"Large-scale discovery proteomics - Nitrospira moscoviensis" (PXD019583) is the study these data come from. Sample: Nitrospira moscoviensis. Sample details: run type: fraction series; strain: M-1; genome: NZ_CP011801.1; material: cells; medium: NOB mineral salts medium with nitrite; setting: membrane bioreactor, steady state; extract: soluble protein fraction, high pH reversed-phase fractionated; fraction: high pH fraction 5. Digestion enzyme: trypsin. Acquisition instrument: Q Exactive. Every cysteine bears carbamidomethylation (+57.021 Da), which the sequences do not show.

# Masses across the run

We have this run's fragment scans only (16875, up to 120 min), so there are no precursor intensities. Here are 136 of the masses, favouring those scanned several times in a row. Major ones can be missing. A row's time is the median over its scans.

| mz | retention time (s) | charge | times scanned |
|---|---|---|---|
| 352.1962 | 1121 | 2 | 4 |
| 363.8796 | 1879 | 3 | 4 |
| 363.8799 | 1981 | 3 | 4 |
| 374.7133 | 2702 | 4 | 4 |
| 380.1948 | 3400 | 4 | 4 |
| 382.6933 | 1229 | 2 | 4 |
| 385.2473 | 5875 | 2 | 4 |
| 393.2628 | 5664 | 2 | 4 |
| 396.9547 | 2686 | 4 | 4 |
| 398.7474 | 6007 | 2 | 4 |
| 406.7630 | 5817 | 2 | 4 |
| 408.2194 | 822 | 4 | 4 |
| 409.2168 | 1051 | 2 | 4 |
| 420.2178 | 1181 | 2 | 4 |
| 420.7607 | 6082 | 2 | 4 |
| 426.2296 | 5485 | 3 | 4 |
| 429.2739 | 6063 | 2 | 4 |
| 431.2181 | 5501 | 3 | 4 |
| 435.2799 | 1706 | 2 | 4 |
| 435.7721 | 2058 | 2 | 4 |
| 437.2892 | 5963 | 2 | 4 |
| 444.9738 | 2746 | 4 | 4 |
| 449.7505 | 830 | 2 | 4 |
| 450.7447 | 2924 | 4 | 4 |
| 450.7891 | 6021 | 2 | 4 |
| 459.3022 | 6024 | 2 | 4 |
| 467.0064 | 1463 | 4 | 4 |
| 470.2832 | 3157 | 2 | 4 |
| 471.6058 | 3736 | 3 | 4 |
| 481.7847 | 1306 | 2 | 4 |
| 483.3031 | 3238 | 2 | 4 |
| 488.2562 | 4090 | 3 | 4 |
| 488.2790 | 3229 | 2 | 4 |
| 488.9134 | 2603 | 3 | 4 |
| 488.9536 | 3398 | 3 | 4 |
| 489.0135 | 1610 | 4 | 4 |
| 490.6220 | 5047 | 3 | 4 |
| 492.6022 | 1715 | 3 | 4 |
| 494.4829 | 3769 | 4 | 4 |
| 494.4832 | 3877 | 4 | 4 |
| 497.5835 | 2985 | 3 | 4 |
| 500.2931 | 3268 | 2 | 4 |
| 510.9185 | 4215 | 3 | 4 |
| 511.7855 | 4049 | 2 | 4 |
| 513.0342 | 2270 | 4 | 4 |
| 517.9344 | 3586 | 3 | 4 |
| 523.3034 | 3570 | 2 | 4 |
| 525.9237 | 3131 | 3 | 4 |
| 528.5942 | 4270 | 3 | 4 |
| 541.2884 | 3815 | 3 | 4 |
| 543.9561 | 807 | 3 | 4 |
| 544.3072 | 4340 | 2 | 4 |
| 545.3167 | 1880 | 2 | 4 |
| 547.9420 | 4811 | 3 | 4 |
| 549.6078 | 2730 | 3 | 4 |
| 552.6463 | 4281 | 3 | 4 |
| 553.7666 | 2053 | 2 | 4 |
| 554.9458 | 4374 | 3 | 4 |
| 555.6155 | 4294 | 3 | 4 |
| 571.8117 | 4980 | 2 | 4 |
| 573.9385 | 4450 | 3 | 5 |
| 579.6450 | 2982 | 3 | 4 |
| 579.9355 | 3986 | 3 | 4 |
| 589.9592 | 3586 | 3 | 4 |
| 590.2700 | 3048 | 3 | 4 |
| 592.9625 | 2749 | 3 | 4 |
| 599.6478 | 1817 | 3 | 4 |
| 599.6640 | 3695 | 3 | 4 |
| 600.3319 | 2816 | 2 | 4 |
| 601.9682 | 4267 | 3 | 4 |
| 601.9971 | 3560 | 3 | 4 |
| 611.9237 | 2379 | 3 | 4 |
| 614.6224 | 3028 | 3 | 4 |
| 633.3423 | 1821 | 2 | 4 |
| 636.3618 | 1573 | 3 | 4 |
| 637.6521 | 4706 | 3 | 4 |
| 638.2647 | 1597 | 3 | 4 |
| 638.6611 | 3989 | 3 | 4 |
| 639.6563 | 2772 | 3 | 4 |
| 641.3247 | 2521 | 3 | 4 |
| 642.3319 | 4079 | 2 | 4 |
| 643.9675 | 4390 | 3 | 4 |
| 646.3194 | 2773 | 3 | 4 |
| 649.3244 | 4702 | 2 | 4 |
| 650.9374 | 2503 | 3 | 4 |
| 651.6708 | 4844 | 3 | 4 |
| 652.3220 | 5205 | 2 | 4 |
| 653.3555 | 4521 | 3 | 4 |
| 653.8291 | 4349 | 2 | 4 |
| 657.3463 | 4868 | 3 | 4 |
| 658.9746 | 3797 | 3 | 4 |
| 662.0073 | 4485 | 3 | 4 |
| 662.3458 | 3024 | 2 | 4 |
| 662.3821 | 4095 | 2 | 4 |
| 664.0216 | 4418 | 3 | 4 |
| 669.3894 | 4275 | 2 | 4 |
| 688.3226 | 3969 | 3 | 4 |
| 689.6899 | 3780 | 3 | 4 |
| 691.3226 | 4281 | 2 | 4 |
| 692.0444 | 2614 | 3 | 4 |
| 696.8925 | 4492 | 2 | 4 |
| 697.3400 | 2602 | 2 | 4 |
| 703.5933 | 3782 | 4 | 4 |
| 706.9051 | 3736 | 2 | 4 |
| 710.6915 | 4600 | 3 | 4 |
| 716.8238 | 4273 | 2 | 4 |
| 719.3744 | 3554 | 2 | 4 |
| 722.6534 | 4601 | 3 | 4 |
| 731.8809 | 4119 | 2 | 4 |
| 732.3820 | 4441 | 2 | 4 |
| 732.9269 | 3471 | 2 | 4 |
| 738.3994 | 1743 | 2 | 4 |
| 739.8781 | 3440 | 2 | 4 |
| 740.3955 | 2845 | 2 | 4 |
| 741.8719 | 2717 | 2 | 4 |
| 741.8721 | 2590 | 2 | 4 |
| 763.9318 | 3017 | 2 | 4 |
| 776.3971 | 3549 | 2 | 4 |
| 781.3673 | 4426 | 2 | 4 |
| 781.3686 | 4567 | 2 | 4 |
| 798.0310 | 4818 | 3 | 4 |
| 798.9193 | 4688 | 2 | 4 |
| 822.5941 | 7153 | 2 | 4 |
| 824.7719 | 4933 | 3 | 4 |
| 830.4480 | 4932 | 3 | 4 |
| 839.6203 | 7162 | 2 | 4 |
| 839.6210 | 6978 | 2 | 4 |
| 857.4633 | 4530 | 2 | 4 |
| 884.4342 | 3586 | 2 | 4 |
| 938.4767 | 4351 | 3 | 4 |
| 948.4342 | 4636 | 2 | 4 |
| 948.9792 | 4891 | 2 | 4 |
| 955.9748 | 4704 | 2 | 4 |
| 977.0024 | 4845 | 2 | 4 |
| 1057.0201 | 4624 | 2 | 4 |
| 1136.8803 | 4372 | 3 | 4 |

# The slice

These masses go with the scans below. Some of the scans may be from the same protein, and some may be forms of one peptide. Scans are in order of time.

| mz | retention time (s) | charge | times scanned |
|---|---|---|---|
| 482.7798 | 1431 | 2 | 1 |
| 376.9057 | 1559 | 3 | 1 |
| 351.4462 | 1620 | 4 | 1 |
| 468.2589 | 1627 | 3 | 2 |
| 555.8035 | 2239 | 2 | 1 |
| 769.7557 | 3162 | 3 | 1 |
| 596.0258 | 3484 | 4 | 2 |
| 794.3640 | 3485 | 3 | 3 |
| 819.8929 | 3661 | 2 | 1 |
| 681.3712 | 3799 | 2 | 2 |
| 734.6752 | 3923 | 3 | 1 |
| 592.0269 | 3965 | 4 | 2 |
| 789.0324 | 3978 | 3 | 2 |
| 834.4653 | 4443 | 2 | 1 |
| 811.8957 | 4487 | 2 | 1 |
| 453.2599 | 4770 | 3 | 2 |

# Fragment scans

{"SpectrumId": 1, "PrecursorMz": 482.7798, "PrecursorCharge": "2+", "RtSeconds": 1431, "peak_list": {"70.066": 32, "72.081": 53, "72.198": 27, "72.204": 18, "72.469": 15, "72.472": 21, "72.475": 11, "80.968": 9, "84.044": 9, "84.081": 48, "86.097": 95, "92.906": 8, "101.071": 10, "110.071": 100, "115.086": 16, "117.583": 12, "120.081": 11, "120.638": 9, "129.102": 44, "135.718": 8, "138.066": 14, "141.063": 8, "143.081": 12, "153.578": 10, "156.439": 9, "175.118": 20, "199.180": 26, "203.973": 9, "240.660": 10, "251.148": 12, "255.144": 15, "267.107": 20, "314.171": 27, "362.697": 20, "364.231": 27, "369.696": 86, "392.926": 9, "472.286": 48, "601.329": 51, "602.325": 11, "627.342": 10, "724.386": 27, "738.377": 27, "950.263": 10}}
First choice: LLHELSPR
Certainty: 98%
Protein: Transcriptional regulatory protein ZraR (zraR, A0A0K2GBJ1)
Peaks accounted for:
ion	m/z
y1+	175.118
y4+	472.286
y5+	601.329
y6+	738.377
y6++	369.696
b3+	364.231
y2-NH3+	255.144
a2+	199.180
int(LH)	251.148
int(HE)	267.107
immonium P	70.066
immonium E-H2O	84.044
immonium L/I	86.097
immonium H	110.071

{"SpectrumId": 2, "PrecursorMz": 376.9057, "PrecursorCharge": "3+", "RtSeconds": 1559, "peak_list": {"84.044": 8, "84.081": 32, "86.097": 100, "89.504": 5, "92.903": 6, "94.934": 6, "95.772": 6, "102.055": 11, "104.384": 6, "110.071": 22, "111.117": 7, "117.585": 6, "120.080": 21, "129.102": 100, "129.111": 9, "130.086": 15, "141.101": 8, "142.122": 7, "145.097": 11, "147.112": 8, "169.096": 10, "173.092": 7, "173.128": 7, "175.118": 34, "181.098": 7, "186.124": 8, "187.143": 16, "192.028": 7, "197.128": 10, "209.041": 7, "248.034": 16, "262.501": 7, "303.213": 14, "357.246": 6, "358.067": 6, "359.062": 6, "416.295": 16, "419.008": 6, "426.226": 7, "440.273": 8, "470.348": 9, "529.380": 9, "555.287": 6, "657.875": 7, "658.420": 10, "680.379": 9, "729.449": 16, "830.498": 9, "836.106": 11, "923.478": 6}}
First choice: GKLTAEILKR
Certainty: 99%
Protein: DNA-directed RNA polymerase subunit beta (rpoB, A0A0K2GAJ6)
Peaks accounted for:
ion	m/z
y1+	175.118
y2+	303.213
y3+	416.295
y4+	529.380
y5+	658.420
y6+	729.449
y7+	830.498
b2+	186.124
b2-NH3+	169.096
b3-H2O++	141.101
immonium E-H2O	84.044
immonium K-NH3	84.081
immonium L/I	86.097
immonium E	102.055

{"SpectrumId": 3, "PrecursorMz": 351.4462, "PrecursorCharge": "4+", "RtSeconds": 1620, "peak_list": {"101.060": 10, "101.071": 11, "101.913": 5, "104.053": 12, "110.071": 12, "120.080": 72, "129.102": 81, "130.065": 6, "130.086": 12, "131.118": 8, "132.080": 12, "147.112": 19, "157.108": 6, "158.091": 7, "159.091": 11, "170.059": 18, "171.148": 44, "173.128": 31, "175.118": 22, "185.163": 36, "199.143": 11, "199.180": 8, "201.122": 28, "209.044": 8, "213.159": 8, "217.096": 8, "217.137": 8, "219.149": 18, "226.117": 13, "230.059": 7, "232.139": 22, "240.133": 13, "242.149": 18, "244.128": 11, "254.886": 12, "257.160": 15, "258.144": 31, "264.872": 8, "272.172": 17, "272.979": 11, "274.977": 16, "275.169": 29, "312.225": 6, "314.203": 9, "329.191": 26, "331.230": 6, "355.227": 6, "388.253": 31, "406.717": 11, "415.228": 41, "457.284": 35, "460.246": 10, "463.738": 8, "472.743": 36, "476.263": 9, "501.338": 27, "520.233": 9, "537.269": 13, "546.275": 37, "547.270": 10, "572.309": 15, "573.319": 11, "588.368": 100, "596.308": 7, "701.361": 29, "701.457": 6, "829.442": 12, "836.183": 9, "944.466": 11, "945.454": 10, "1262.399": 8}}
First choice: LVVFDKEDKGPR
Certainty: 99%
Protein: DNA-directed RNA polymerase subunit beta (rpoB, A0A0K2GAJ6)
Peaks accounted for:
ion	m/z
y1+	175.118
y2+	272.172
y3+	329.191
y4+	457.284
y5+	572.309
y6+	701.361
y7+	829.442
y7++	415.228
y8+	944.466
y8++	472.743
y9++	546.275
b2+	213.159
b3+	312.225
y1-H2O+	157.108
y1-NH3+	158.091
y7-NH3++	406.717
y8-H2O++	463.738
y9-H2O++	537.269
a2+	185.163
immonium F	120.080

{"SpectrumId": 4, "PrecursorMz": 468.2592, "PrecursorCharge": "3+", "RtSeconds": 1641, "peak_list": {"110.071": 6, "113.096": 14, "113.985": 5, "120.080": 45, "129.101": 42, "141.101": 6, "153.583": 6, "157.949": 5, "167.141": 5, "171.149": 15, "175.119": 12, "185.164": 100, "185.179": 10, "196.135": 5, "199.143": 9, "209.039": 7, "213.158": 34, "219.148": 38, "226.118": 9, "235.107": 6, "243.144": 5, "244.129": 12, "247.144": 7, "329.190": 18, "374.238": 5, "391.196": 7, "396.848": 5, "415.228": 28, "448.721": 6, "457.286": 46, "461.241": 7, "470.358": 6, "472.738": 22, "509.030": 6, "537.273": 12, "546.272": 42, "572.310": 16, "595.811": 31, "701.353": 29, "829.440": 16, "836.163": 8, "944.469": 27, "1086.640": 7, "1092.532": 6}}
The same neutral mass as scan 3, at another charge and at about the same time. Recurring here: that scan's y4+, y5+, y6+, y7+, y7++, y8+, y8++ and y9++.
First choice: LVVFDKEDKGPR
Certainty: 99%
Protein: DNA-directed RNA polymerase subunit beta (rpoB, A0A0K2GAJ6)
Peaks accounted for:
ion	m/z
y1+	175.119
y3+	329.190
y4+	457.286
y5+	572.310
y6+	701.353
y7+	829.440
y7++	415.228
y8+	944.469
y8++	472.738
y9++	546.272
y10++	595.811
b2+	213.158
y9-H2O++	537.273
a2+	185.164
int(VV-CO)	171.149
int(VV)	199.143
int(VF-CO)	219.148
int(DK)	244.129
int(VF)	247.144
int(FDK)	391.196
immonium F	120.080

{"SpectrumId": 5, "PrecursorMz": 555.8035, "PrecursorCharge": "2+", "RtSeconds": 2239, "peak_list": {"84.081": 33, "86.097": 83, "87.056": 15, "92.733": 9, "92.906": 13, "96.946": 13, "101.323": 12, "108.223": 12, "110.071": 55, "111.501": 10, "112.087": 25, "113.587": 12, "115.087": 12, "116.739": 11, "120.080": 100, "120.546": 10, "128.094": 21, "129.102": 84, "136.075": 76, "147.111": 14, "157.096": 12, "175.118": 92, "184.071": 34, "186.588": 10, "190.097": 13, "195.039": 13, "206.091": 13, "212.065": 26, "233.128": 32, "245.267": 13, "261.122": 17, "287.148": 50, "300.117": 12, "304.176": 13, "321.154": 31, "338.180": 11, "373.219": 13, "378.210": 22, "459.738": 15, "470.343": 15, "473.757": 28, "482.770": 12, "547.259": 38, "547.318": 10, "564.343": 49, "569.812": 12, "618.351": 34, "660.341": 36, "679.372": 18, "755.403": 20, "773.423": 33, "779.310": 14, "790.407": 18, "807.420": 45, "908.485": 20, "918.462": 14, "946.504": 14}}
First choice: FRQDLLYR
Certainty: 99%
Protein: Transcriptional regulatory protein ZraR (zraR, A0A0K2GBJ1)
Peaks accounted for:
ion	m/z
y1+	175.118
y2+	338.180
y4+	564.343
y5+	679.372
y6+	807.420
b2+	304.176
b4+	547.259
b5+	660.341
b6+	773.423
y2-NH3+	321.154
y4-NH3+	547.318
y6-NH3+	790.407
y7-NH3+	946.504
y7-NH3++	473.757
b2-NH3+	287.148
b6-H2O++	378.210
b7-H2O++	459.738
immonium L/I	86.097
immonium R-NH3	112.087
immonium F	120.080
immonium Y	136.075

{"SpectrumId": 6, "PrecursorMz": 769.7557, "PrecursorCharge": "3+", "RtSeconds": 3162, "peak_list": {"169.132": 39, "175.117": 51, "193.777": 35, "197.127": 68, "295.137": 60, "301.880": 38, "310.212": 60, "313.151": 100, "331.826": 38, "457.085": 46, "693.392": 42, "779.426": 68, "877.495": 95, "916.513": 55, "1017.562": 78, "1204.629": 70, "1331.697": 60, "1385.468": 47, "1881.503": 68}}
First choice: VAPSQAPVLIQGETGSGKEIVAR
Certainty: 90%
Protein: Transcriptional regulatory protein ZraR (zraR, A0A0K2GBJ1)
Peaks accounted for:
ion	m/z
y1+	175.117
y9+	916.513
y10+	1017.562
y13+	1331.697
y15++	779.426
y17++	877.495
int(PSQ-H2O)	295.137
int(PVL)	310.212
int(PSQ)	313.151

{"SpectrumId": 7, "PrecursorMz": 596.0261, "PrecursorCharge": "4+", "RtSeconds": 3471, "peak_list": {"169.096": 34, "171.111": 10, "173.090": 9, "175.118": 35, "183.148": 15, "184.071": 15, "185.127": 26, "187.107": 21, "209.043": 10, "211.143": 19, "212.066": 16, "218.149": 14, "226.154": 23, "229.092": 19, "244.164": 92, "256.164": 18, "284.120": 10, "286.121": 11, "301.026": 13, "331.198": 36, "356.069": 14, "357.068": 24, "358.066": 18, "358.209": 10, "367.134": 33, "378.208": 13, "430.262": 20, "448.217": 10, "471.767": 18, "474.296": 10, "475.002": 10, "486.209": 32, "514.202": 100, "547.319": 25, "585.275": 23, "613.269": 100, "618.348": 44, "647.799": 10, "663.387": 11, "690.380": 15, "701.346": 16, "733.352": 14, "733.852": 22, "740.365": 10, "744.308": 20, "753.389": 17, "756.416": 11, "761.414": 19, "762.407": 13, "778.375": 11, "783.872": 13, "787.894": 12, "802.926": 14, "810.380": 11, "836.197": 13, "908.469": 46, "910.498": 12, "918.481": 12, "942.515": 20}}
First choice: HGGDFVMATPDRIEYM[Oxidation]DVSPK
Certainty: 90%
Protein: DNA-directed RNA polymerase subunit beta (rpoB, A0A0K2GAJ6)
Peaks accounted for:
ion	m/z
y2+	244.164
y3+	331.198
y4+	430.262
y12++	733.352
y13++	783.872
b4+	367.134
b4++	184.071
b5+	514.202
b6+	613.269
b7+	744.308
y2-H2O+	226.154
y12-CH4SO++	701.346
y14-H2O++	810.380
a5+	486.209
a6+	585.275
y12++ iso1	733.852

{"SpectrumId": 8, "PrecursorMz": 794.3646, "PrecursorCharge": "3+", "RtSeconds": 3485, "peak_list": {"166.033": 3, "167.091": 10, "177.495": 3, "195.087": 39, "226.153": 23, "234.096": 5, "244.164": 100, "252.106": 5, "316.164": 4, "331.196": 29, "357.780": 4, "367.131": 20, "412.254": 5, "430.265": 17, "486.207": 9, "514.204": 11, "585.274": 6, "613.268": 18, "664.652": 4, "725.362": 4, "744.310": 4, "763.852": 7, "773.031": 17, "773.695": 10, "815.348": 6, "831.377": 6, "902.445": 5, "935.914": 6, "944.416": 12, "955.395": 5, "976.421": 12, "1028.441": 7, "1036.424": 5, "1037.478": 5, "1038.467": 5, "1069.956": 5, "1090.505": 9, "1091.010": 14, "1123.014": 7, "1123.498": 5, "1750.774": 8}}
The same neutral mass as scan 7, in a different charge state and at about the same time. Shared peaks include scan 7's b4+, b5+, b6+, b7+, y2+, y3+ and y4+.
First choice: HGGDFVMATPDRIEYM[Oxidation]DVSPK
Certainty: 98%
Protein: DNA-directed RNA polymerase subunit beta (rpoB, A0A0K2GAJ6)
Peaks accounted for:
ion	m/z
y2+	244.164
y3+	331.196
y4+	430.265
b2+	195.087
b3+	252.106
b4+	367.131
b5+	514.204
b6+	613.268
b7+	744.310
b8+	815.348
b14++	763.852
b17++	976.421
y2-H2O+	226.153
y4-H2O+	412.254
y15-H2O+	1750.774
b3-H2O+	234.096
a2+	167.091
a5+	486.207
a6+	585.274
precursor-CH4SO+++	773.031

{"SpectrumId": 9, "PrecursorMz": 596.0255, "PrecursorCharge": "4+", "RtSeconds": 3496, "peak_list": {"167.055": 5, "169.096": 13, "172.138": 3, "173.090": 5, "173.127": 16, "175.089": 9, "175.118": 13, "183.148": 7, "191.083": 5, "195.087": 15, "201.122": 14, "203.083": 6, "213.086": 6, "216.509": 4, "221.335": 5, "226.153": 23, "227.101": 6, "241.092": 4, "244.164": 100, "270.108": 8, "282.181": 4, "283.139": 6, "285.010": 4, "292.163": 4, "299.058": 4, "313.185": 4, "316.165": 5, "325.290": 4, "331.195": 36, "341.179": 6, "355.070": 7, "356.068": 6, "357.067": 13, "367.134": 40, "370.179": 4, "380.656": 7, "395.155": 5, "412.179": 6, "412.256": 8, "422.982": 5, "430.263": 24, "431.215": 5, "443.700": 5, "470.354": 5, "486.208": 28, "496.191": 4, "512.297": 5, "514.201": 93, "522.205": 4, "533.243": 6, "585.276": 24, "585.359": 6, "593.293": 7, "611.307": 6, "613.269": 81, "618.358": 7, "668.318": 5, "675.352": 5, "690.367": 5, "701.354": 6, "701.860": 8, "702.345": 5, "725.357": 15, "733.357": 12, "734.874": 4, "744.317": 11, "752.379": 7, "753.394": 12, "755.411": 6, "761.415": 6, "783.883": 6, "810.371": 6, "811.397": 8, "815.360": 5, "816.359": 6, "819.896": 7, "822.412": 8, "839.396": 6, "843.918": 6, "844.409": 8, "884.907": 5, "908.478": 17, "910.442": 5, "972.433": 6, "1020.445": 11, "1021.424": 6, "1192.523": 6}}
The same neutral mass as scan 8, at another charge and at about the same time. A modification may sit on another residue here, which would move the fragments between the two sites. Shared peaks include that scan's b2+, b4+, b5+, b6+, y2+, y3+ and y4+.
First choice: HGGDFVM[Oxidation]ATPDRIEYMDVSPK
Certainty: 98%
Protein: DNA-directed RNA polymerase subunit beta (rpoB, A0A0K2GAJ6)
Peaks accounted for:
ion	m/z
y2+	244.164
y3+	331.195
y4+	430.263
y7+	839.396
y12++	725.357
y14++	811.397
y15++	884.907
b2+	195.087
b4+	367.134
b5+	514.201
b6+	613.269
b7++	380.656
y2-H2O+	226.153
y3-H2O+	313.185
y4-H2O+	412.256
y11-NH3++	668.318
b5-H2O+	496.191
a5+	486.208
a6+	585.276
int(AT)	173.090
int(PD)	213.086
int(PDRIE)	611.307

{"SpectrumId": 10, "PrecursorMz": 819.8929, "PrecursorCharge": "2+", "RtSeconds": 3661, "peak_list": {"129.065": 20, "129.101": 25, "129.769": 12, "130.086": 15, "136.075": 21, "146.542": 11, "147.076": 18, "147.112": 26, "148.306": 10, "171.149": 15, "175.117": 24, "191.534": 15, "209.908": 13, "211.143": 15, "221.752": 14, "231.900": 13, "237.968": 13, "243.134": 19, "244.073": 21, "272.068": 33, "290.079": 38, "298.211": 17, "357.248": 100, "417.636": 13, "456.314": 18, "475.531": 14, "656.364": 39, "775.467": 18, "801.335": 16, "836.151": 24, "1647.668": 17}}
First choice: ECLEQGM[Oxidation]TFAVPLK
Certainty: 90%
Protein: DNA-directed RNA polymerase subunit beta (rpoB, A0A0K2GAJ6)
Peaks accounted for:
ion	m/z
y1+	147.112
y3+	357.248
y4+	456.314
y7+	775.467
b2+	290.079
y1-H2O+	129.101
y1-NH3+	130.086
b2-H2O+	272.068

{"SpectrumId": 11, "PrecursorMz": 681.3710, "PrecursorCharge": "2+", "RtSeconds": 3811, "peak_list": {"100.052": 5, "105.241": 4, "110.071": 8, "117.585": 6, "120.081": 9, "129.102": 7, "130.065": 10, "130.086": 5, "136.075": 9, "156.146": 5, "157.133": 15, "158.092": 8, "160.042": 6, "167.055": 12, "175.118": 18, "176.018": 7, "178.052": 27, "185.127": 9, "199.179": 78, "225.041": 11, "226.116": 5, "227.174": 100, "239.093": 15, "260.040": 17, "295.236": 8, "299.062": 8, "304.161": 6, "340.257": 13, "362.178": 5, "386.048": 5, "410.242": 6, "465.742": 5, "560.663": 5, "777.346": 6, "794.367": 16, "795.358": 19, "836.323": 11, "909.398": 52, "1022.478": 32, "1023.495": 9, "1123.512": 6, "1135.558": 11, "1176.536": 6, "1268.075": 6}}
First choice: ILIIDDEEFVR
Certainty: 90%
Protein: Transcriptional regulatory protein ZraR (zraR, A0A0K2GBJ1)
Peaks accounted for:
ion	m/z
y1+	175.118
y6+	794.367
y7+	909.398
y8+	1022.478
y9+	1135.558
b2+	227.174
b3+	340.257
y1-NH3+	158.092
y6-NH3+	777.346
a2+	199.179
immonium F	120.081

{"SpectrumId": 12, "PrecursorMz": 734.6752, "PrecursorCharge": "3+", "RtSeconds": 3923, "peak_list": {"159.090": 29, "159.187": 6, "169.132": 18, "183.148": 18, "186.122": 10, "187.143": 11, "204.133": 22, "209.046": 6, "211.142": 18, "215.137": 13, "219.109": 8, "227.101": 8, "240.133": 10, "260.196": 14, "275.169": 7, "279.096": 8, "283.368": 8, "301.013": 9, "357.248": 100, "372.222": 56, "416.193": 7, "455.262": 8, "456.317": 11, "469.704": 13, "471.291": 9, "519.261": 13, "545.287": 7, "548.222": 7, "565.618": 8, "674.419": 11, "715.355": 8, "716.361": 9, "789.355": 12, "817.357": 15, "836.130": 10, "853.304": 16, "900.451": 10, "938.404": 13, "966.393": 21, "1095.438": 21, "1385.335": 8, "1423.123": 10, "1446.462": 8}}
Compared with scan 10, this peptide measures about 563.23 Da heavier. The peaks in common include scan 10's y3+ and y4+. Shifted by that mass: that scan's b2+ to 853.304 (b6+ here).
First choice: YDERECLEQGM[Oxidation]TFAVPLK
Certainty: 90%
Protein: DNA-directed RNA polymerase subunit beta (rpoB, A0A0K2GAJ6)
Peaks accounted for:
ion	m/z
y2+	260.196
y3+	357.248
y4+	456.317
y6+	674.419
b2+	279.096
b6+	853.304
b7+	966.393
b8+	1095.438
b8++	548.222
y10-H2O++	545.287
a7+	938.404
Probably co-isolated: WEDIKQEHAIQKPVTLSVIEDVPAGK [z=4] - y2+ 204.133, y3+ 275.169, y4+ 372.222, y5+ 471.291, y7+ 715.355

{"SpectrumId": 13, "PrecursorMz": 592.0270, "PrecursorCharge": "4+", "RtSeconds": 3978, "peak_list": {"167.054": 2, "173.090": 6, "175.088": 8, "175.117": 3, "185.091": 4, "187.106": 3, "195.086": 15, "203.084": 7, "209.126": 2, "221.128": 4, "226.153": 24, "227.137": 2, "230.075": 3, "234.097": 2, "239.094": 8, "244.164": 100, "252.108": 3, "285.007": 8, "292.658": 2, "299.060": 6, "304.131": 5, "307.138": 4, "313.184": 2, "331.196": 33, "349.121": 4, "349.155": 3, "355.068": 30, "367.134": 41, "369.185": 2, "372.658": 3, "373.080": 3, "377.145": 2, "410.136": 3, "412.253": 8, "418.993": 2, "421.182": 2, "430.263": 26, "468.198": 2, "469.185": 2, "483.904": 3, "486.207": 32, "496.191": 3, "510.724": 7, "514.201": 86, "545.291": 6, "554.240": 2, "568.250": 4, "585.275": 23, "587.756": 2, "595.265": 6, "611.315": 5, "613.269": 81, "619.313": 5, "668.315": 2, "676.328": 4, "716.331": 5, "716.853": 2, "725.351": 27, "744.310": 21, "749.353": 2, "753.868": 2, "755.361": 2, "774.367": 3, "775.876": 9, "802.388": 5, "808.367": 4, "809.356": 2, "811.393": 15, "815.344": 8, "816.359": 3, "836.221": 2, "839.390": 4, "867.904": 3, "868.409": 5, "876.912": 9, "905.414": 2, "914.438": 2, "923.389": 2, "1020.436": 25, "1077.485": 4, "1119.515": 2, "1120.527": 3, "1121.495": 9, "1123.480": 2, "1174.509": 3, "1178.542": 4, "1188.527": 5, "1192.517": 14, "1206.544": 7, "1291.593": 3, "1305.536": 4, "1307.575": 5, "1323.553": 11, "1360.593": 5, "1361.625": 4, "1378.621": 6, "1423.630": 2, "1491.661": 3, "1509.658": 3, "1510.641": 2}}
Compared with scan 8, the neutral mass is about 15.99 Da lighter. Shared peaks include scan 8's b4+, b5+, b6+, b7+, b8+, y2+, y3+ and y4+.
First choice: HGGDFVMATPDRIEYMDVSPK
Certainty: 99%
Protein: DNA-directed RNA polymerase subunit beta (rpoB, A0A0K2GAJ6)
Peaks accounted for:
ion	m/z
y2+	244.164
y3+	331.196
y4+	430.263
y5+	545.291
y6+	676.328
y7+	839.390
y10++	619.313
y12++	725.351
y12+++	483.904
y13++	775.876
y14++	811.393
y15++	876.912
b2+	195.086
b3+	252.108
b4+	367.134
b5+	514.201
b6+	613.269
b6++	307.138
b7+	744.310
b7++	372.658
b8+	815.344
y2-H2O+	226.153
y2-NH3+	227.137
y3-H2O+	313.184
y4-H2O+	412.253
y11-NH3++	668.315
y14-H2O++	802.388
y15-H2O++	867.904
y19-NH3++	1077.485
b3-H2O+	234.097
b4-H2O+	349.121
b5-H2O+	496.191
b14-NH3+	1509.658
a5+	486.207
a6+	585.275
int(AT)	173.090
int(MA-CO)	175.088
int(SP)	185.091
int(VS)	187.106
int(MA)	203.084
int(GGD)	230.075
int(MAT)	304.131
int(PDR)	369.185
int(GGDF)	377.145
int(YMD)	410.136
int(PDRIE)	611.315
y15-H2O++ iso1	868.409

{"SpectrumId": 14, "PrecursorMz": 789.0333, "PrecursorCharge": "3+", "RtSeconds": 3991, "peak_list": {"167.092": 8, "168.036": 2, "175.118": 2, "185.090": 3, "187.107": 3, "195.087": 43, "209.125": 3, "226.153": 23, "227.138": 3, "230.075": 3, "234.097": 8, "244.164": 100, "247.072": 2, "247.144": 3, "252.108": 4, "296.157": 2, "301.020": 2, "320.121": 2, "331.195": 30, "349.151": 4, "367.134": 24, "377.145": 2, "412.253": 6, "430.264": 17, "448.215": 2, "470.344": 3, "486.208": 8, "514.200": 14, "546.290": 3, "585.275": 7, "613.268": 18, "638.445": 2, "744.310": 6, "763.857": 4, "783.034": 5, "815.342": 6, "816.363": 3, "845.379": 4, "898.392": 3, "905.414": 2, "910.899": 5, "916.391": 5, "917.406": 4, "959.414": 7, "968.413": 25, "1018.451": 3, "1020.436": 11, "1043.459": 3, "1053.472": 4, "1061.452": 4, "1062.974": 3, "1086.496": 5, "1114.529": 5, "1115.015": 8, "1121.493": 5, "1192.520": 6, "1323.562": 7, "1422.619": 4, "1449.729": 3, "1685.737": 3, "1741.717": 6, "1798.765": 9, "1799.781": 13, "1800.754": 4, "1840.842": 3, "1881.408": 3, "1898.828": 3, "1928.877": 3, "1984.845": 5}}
The same neutral mass as scan 13, in a different charge state and at about the same time. Shared peaks include scan 13's b4+, b5+, b6+, b7+, b8+, y2+, y3+ and y4+.
First choice: HGGDFVMATPDRIEYMDVSPK
Certainty: 99%
Protein: DNA-directed RNA polymerase subunit beta (rpoB, A0A0K2GAJ6)
Peaks accounted for:
ion	m/z
y2+	244.164
y3+	331.195
y4+	430.264
y20++	1114.529
b2+	195.087
b3+	252.108
b4+	367.134
b5+	514.200
b6+	613.268
b7+	744.310
b8+	815.342
b9+	916.391
b14++	763.857
b15++	845.379
b16++	910.899
b17++	968.413
b19++	1061.452
y2-H2O+	226.153
y2-NH3+	227.138
y4-H2O+	412.253
b3-H2O+	234.097
b9-H2O+	898.392
b17-H2O++	959.414
a2+	167.092
a5+	486.208
a6+	585.275
precursor-H2O+++	783.034
int(SP)	185.090
int(VS)	187.107
int(GGD)	230.075
int(MD)	247.072
int(FV)	247.144
int(GDF)	320.121
int(GGDF)	377.145

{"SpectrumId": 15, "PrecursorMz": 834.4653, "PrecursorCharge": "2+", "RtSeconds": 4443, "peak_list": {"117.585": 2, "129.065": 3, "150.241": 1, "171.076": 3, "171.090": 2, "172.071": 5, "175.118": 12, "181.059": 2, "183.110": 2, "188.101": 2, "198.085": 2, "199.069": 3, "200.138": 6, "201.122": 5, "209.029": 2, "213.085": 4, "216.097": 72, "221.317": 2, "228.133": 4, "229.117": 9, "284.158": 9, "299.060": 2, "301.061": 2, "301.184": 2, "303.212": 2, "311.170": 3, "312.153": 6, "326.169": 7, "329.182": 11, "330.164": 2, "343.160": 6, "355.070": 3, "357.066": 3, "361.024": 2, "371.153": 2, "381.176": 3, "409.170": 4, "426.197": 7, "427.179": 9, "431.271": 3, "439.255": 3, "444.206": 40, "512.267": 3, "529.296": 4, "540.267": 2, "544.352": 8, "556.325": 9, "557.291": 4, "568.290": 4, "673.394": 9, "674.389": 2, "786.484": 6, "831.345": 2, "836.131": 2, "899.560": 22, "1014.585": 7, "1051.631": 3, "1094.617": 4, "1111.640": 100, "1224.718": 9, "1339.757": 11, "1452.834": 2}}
First choice: TNIDIPDLIEIQKR
Certainty: 99%
Protein: DNA-directed RNA polymerase subunit beta (rpoB, A0A0K2GAJ6)
Peaks accounted for:
ion	m/z
y1+	175.118
y2+	303.212
y3+	431.271
y4+	544.352
y5+	673.394
y6+	786.484
y7+	899.560
y8+	1014.585
y9+	1111.640
y9++	556.325
y10+	1224.718
y11+	1339.757
y12+	1452.834
b2+	216.097
b3+	329.182
b4+	444.206
b5+	557.291
y9-NH3+	1094.617
b2-H2O+	198.085
b2-NH3+	199.069
b3-H2O+	311.170
b3-NH3+	312.153
b4-H2O+	426.197
b4-NH3+	427.179
b5-NH3+	540.267
a2+	188.101
a3+	301.184
a5+	529.296
int(NI-CO)	200.138
int(ID-CO)	201.122
int(PD)	213.085
int(NI)	228.133
int(ID)	229.117
int(DIP)	326.169
int(NID)	343.160
int(IDIP)	439.255

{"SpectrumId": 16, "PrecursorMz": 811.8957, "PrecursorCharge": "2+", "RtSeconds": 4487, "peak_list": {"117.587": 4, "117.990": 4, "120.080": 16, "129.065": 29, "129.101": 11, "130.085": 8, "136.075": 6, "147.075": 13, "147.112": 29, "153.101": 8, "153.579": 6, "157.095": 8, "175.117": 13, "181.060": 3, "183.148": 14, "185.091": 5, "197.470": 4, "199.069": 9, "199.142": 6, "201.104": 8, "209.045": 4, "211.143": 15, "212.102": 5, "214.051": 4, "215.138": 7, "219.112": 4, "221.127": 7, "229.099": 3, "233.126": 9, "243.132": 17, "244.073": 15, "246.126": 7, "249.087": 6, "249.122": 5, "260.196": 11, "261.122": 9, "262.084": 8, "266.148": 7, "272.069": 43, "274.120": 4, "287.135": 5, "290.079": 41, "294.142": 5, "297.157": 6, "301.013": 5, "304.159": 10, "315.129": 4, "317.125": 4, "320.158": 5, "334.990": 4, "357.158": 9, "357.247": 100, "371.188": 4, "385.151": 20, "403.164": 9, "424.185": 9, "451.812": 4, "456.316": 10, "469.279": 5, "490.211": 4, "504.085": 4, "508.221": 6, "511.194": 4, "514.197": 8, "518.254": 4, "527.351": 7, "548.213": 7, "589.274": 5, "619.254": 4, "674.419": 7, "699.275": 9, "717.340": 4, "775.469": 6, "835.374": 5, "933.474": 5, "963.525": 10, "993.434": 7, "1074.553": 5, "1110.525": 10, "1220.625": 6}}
Compared with scan 10, this peptide measures about 15.99 Da lighter. Recurring here: scan 10's b2+, y1+, y3+, y4+ and y7+.
First choice: ECLEQGMTFAVPLK
Certainty: 99%
Protein: DNA-directed RNA polymerase subunit beta (rpoB, A0A0K2GAJ6)
Peaks accounted for:
ion	m/z
y1+	147.112
y2+	260.196
y3+	357.247
y4+	456.316
y5+	527.351
y6+	674.419
y7+	775.469
y9+	963.525
y11+	1220.625
b2+	290.079
b3+	403.164
y1-H2O+	129.101
y1-NH3+	130.085
y10-NH3+	1074.553
b2-H2O+	272.069
b3-H2O+	385.151
b4-H2O+	514.197
b6-H2O+	699.275
a2+	262.084
int(PL-CO)	183.148
int(PL)	211.143
int(LE-CO)	215.138
int(FA)	219.112
int(TF-CO)	221.127
int(LE)	243.132
int(CL-CO)	246.126
int(TF)	249.122
int(CL)	274.120
int(EQG)	315.129
int(QGM)	317.125
int(TFA)	320.158
int(LEQ)	371.188
immonium F	120.080

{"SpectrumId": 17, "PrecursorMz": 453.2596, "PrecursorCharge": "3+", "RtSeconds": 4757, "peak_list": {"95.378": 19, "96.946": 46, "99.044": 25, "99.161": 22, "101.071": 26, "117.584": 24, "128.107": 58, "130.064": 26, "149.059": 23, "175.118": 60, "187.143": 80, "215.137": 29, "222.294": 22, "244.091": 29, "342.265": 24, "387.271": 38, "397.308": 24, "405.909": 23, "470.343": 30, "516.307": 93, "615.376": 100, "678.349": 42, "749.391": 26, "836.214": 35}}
First choice: TLTAQDIVEVIR
Certainty: 90%
Protein: DNA-directed RNA polymerase subunit beta (rpoB, A0A0K2GAJ6)
Peaks accounted for:
ion	m/z
y1+	175.118
y3+	387.271
y4+	516.307
y5+	615.376
b2+	215.137
a2+	187.143
int(QD)	244.091
immonium Q	101.071

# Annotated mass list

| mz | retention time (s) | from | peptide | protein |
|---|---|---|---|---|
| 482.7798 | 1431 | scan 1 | LLHELSPR | zraR |
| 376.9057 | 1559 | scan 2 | GKLTAEILKR | rpoB |
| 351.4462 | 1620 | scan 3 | LVVFDKEDKGPR | rpoB |
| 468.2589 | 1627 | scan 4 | LVVFDKEDKGPR | rpoB |
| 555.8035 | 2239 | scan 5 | FRQDLLYR | zraR |
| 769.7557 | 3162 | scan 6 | VAPSQAPVLIQGETGSGKEIVAR | zraR |
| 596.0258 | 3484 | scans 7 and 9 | HGGDFVM[Oxidation]ATPDRIEYMDVSPK | rpoB |
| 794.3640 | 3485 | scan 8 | HGGDFVMATPDRIEYM[Oxidation]DVSPK | rpoB |
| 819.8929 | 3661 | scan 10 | ECLEQGM[Oxidation]TFAVPLK | rpoB |
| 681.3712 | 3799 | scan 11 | ILIIDDEEFVR | zraR |
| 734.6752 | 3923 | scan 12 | YDERECLEQGM[Oxidation]TFAVPLK | rpoB |
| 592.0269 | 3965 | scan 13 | HGGDFVMATPDRIEYMDVSPK | rpoB |
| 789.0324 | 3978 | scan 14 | HGGDFVMATPDRIEYMDVSPK | rpoB |
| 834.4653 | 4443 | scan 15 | TNIDIPDLIEIQKR | rpoB |
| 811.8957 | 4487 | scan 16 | ECLEQGMTFAVPLK | rpoB |
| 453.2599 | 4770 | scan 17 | TLTAQDIVEVIR | rpoB |

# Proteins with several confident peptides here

- Scans 1, 5, 6 and 11: 4 peptides of Transcriptional regulatory protein ZraR (zraR, A0A0K2GBJ1). These scans cover residues 3-13, 158-188 and 294-301 of its 445 residues.
- Scans 2, 3, 4, 7, 8, 9, 10, 12, 13, 14, 15, 16 and 17: 7 peptides of DNA-directed RNA polymerase subunit beta (rpoB, A0A0K2GAJ6). These scans cover residues 20-33, 84-101, 106-117, 426-437, 645-665 and 1010-1019 of its 1318 residues.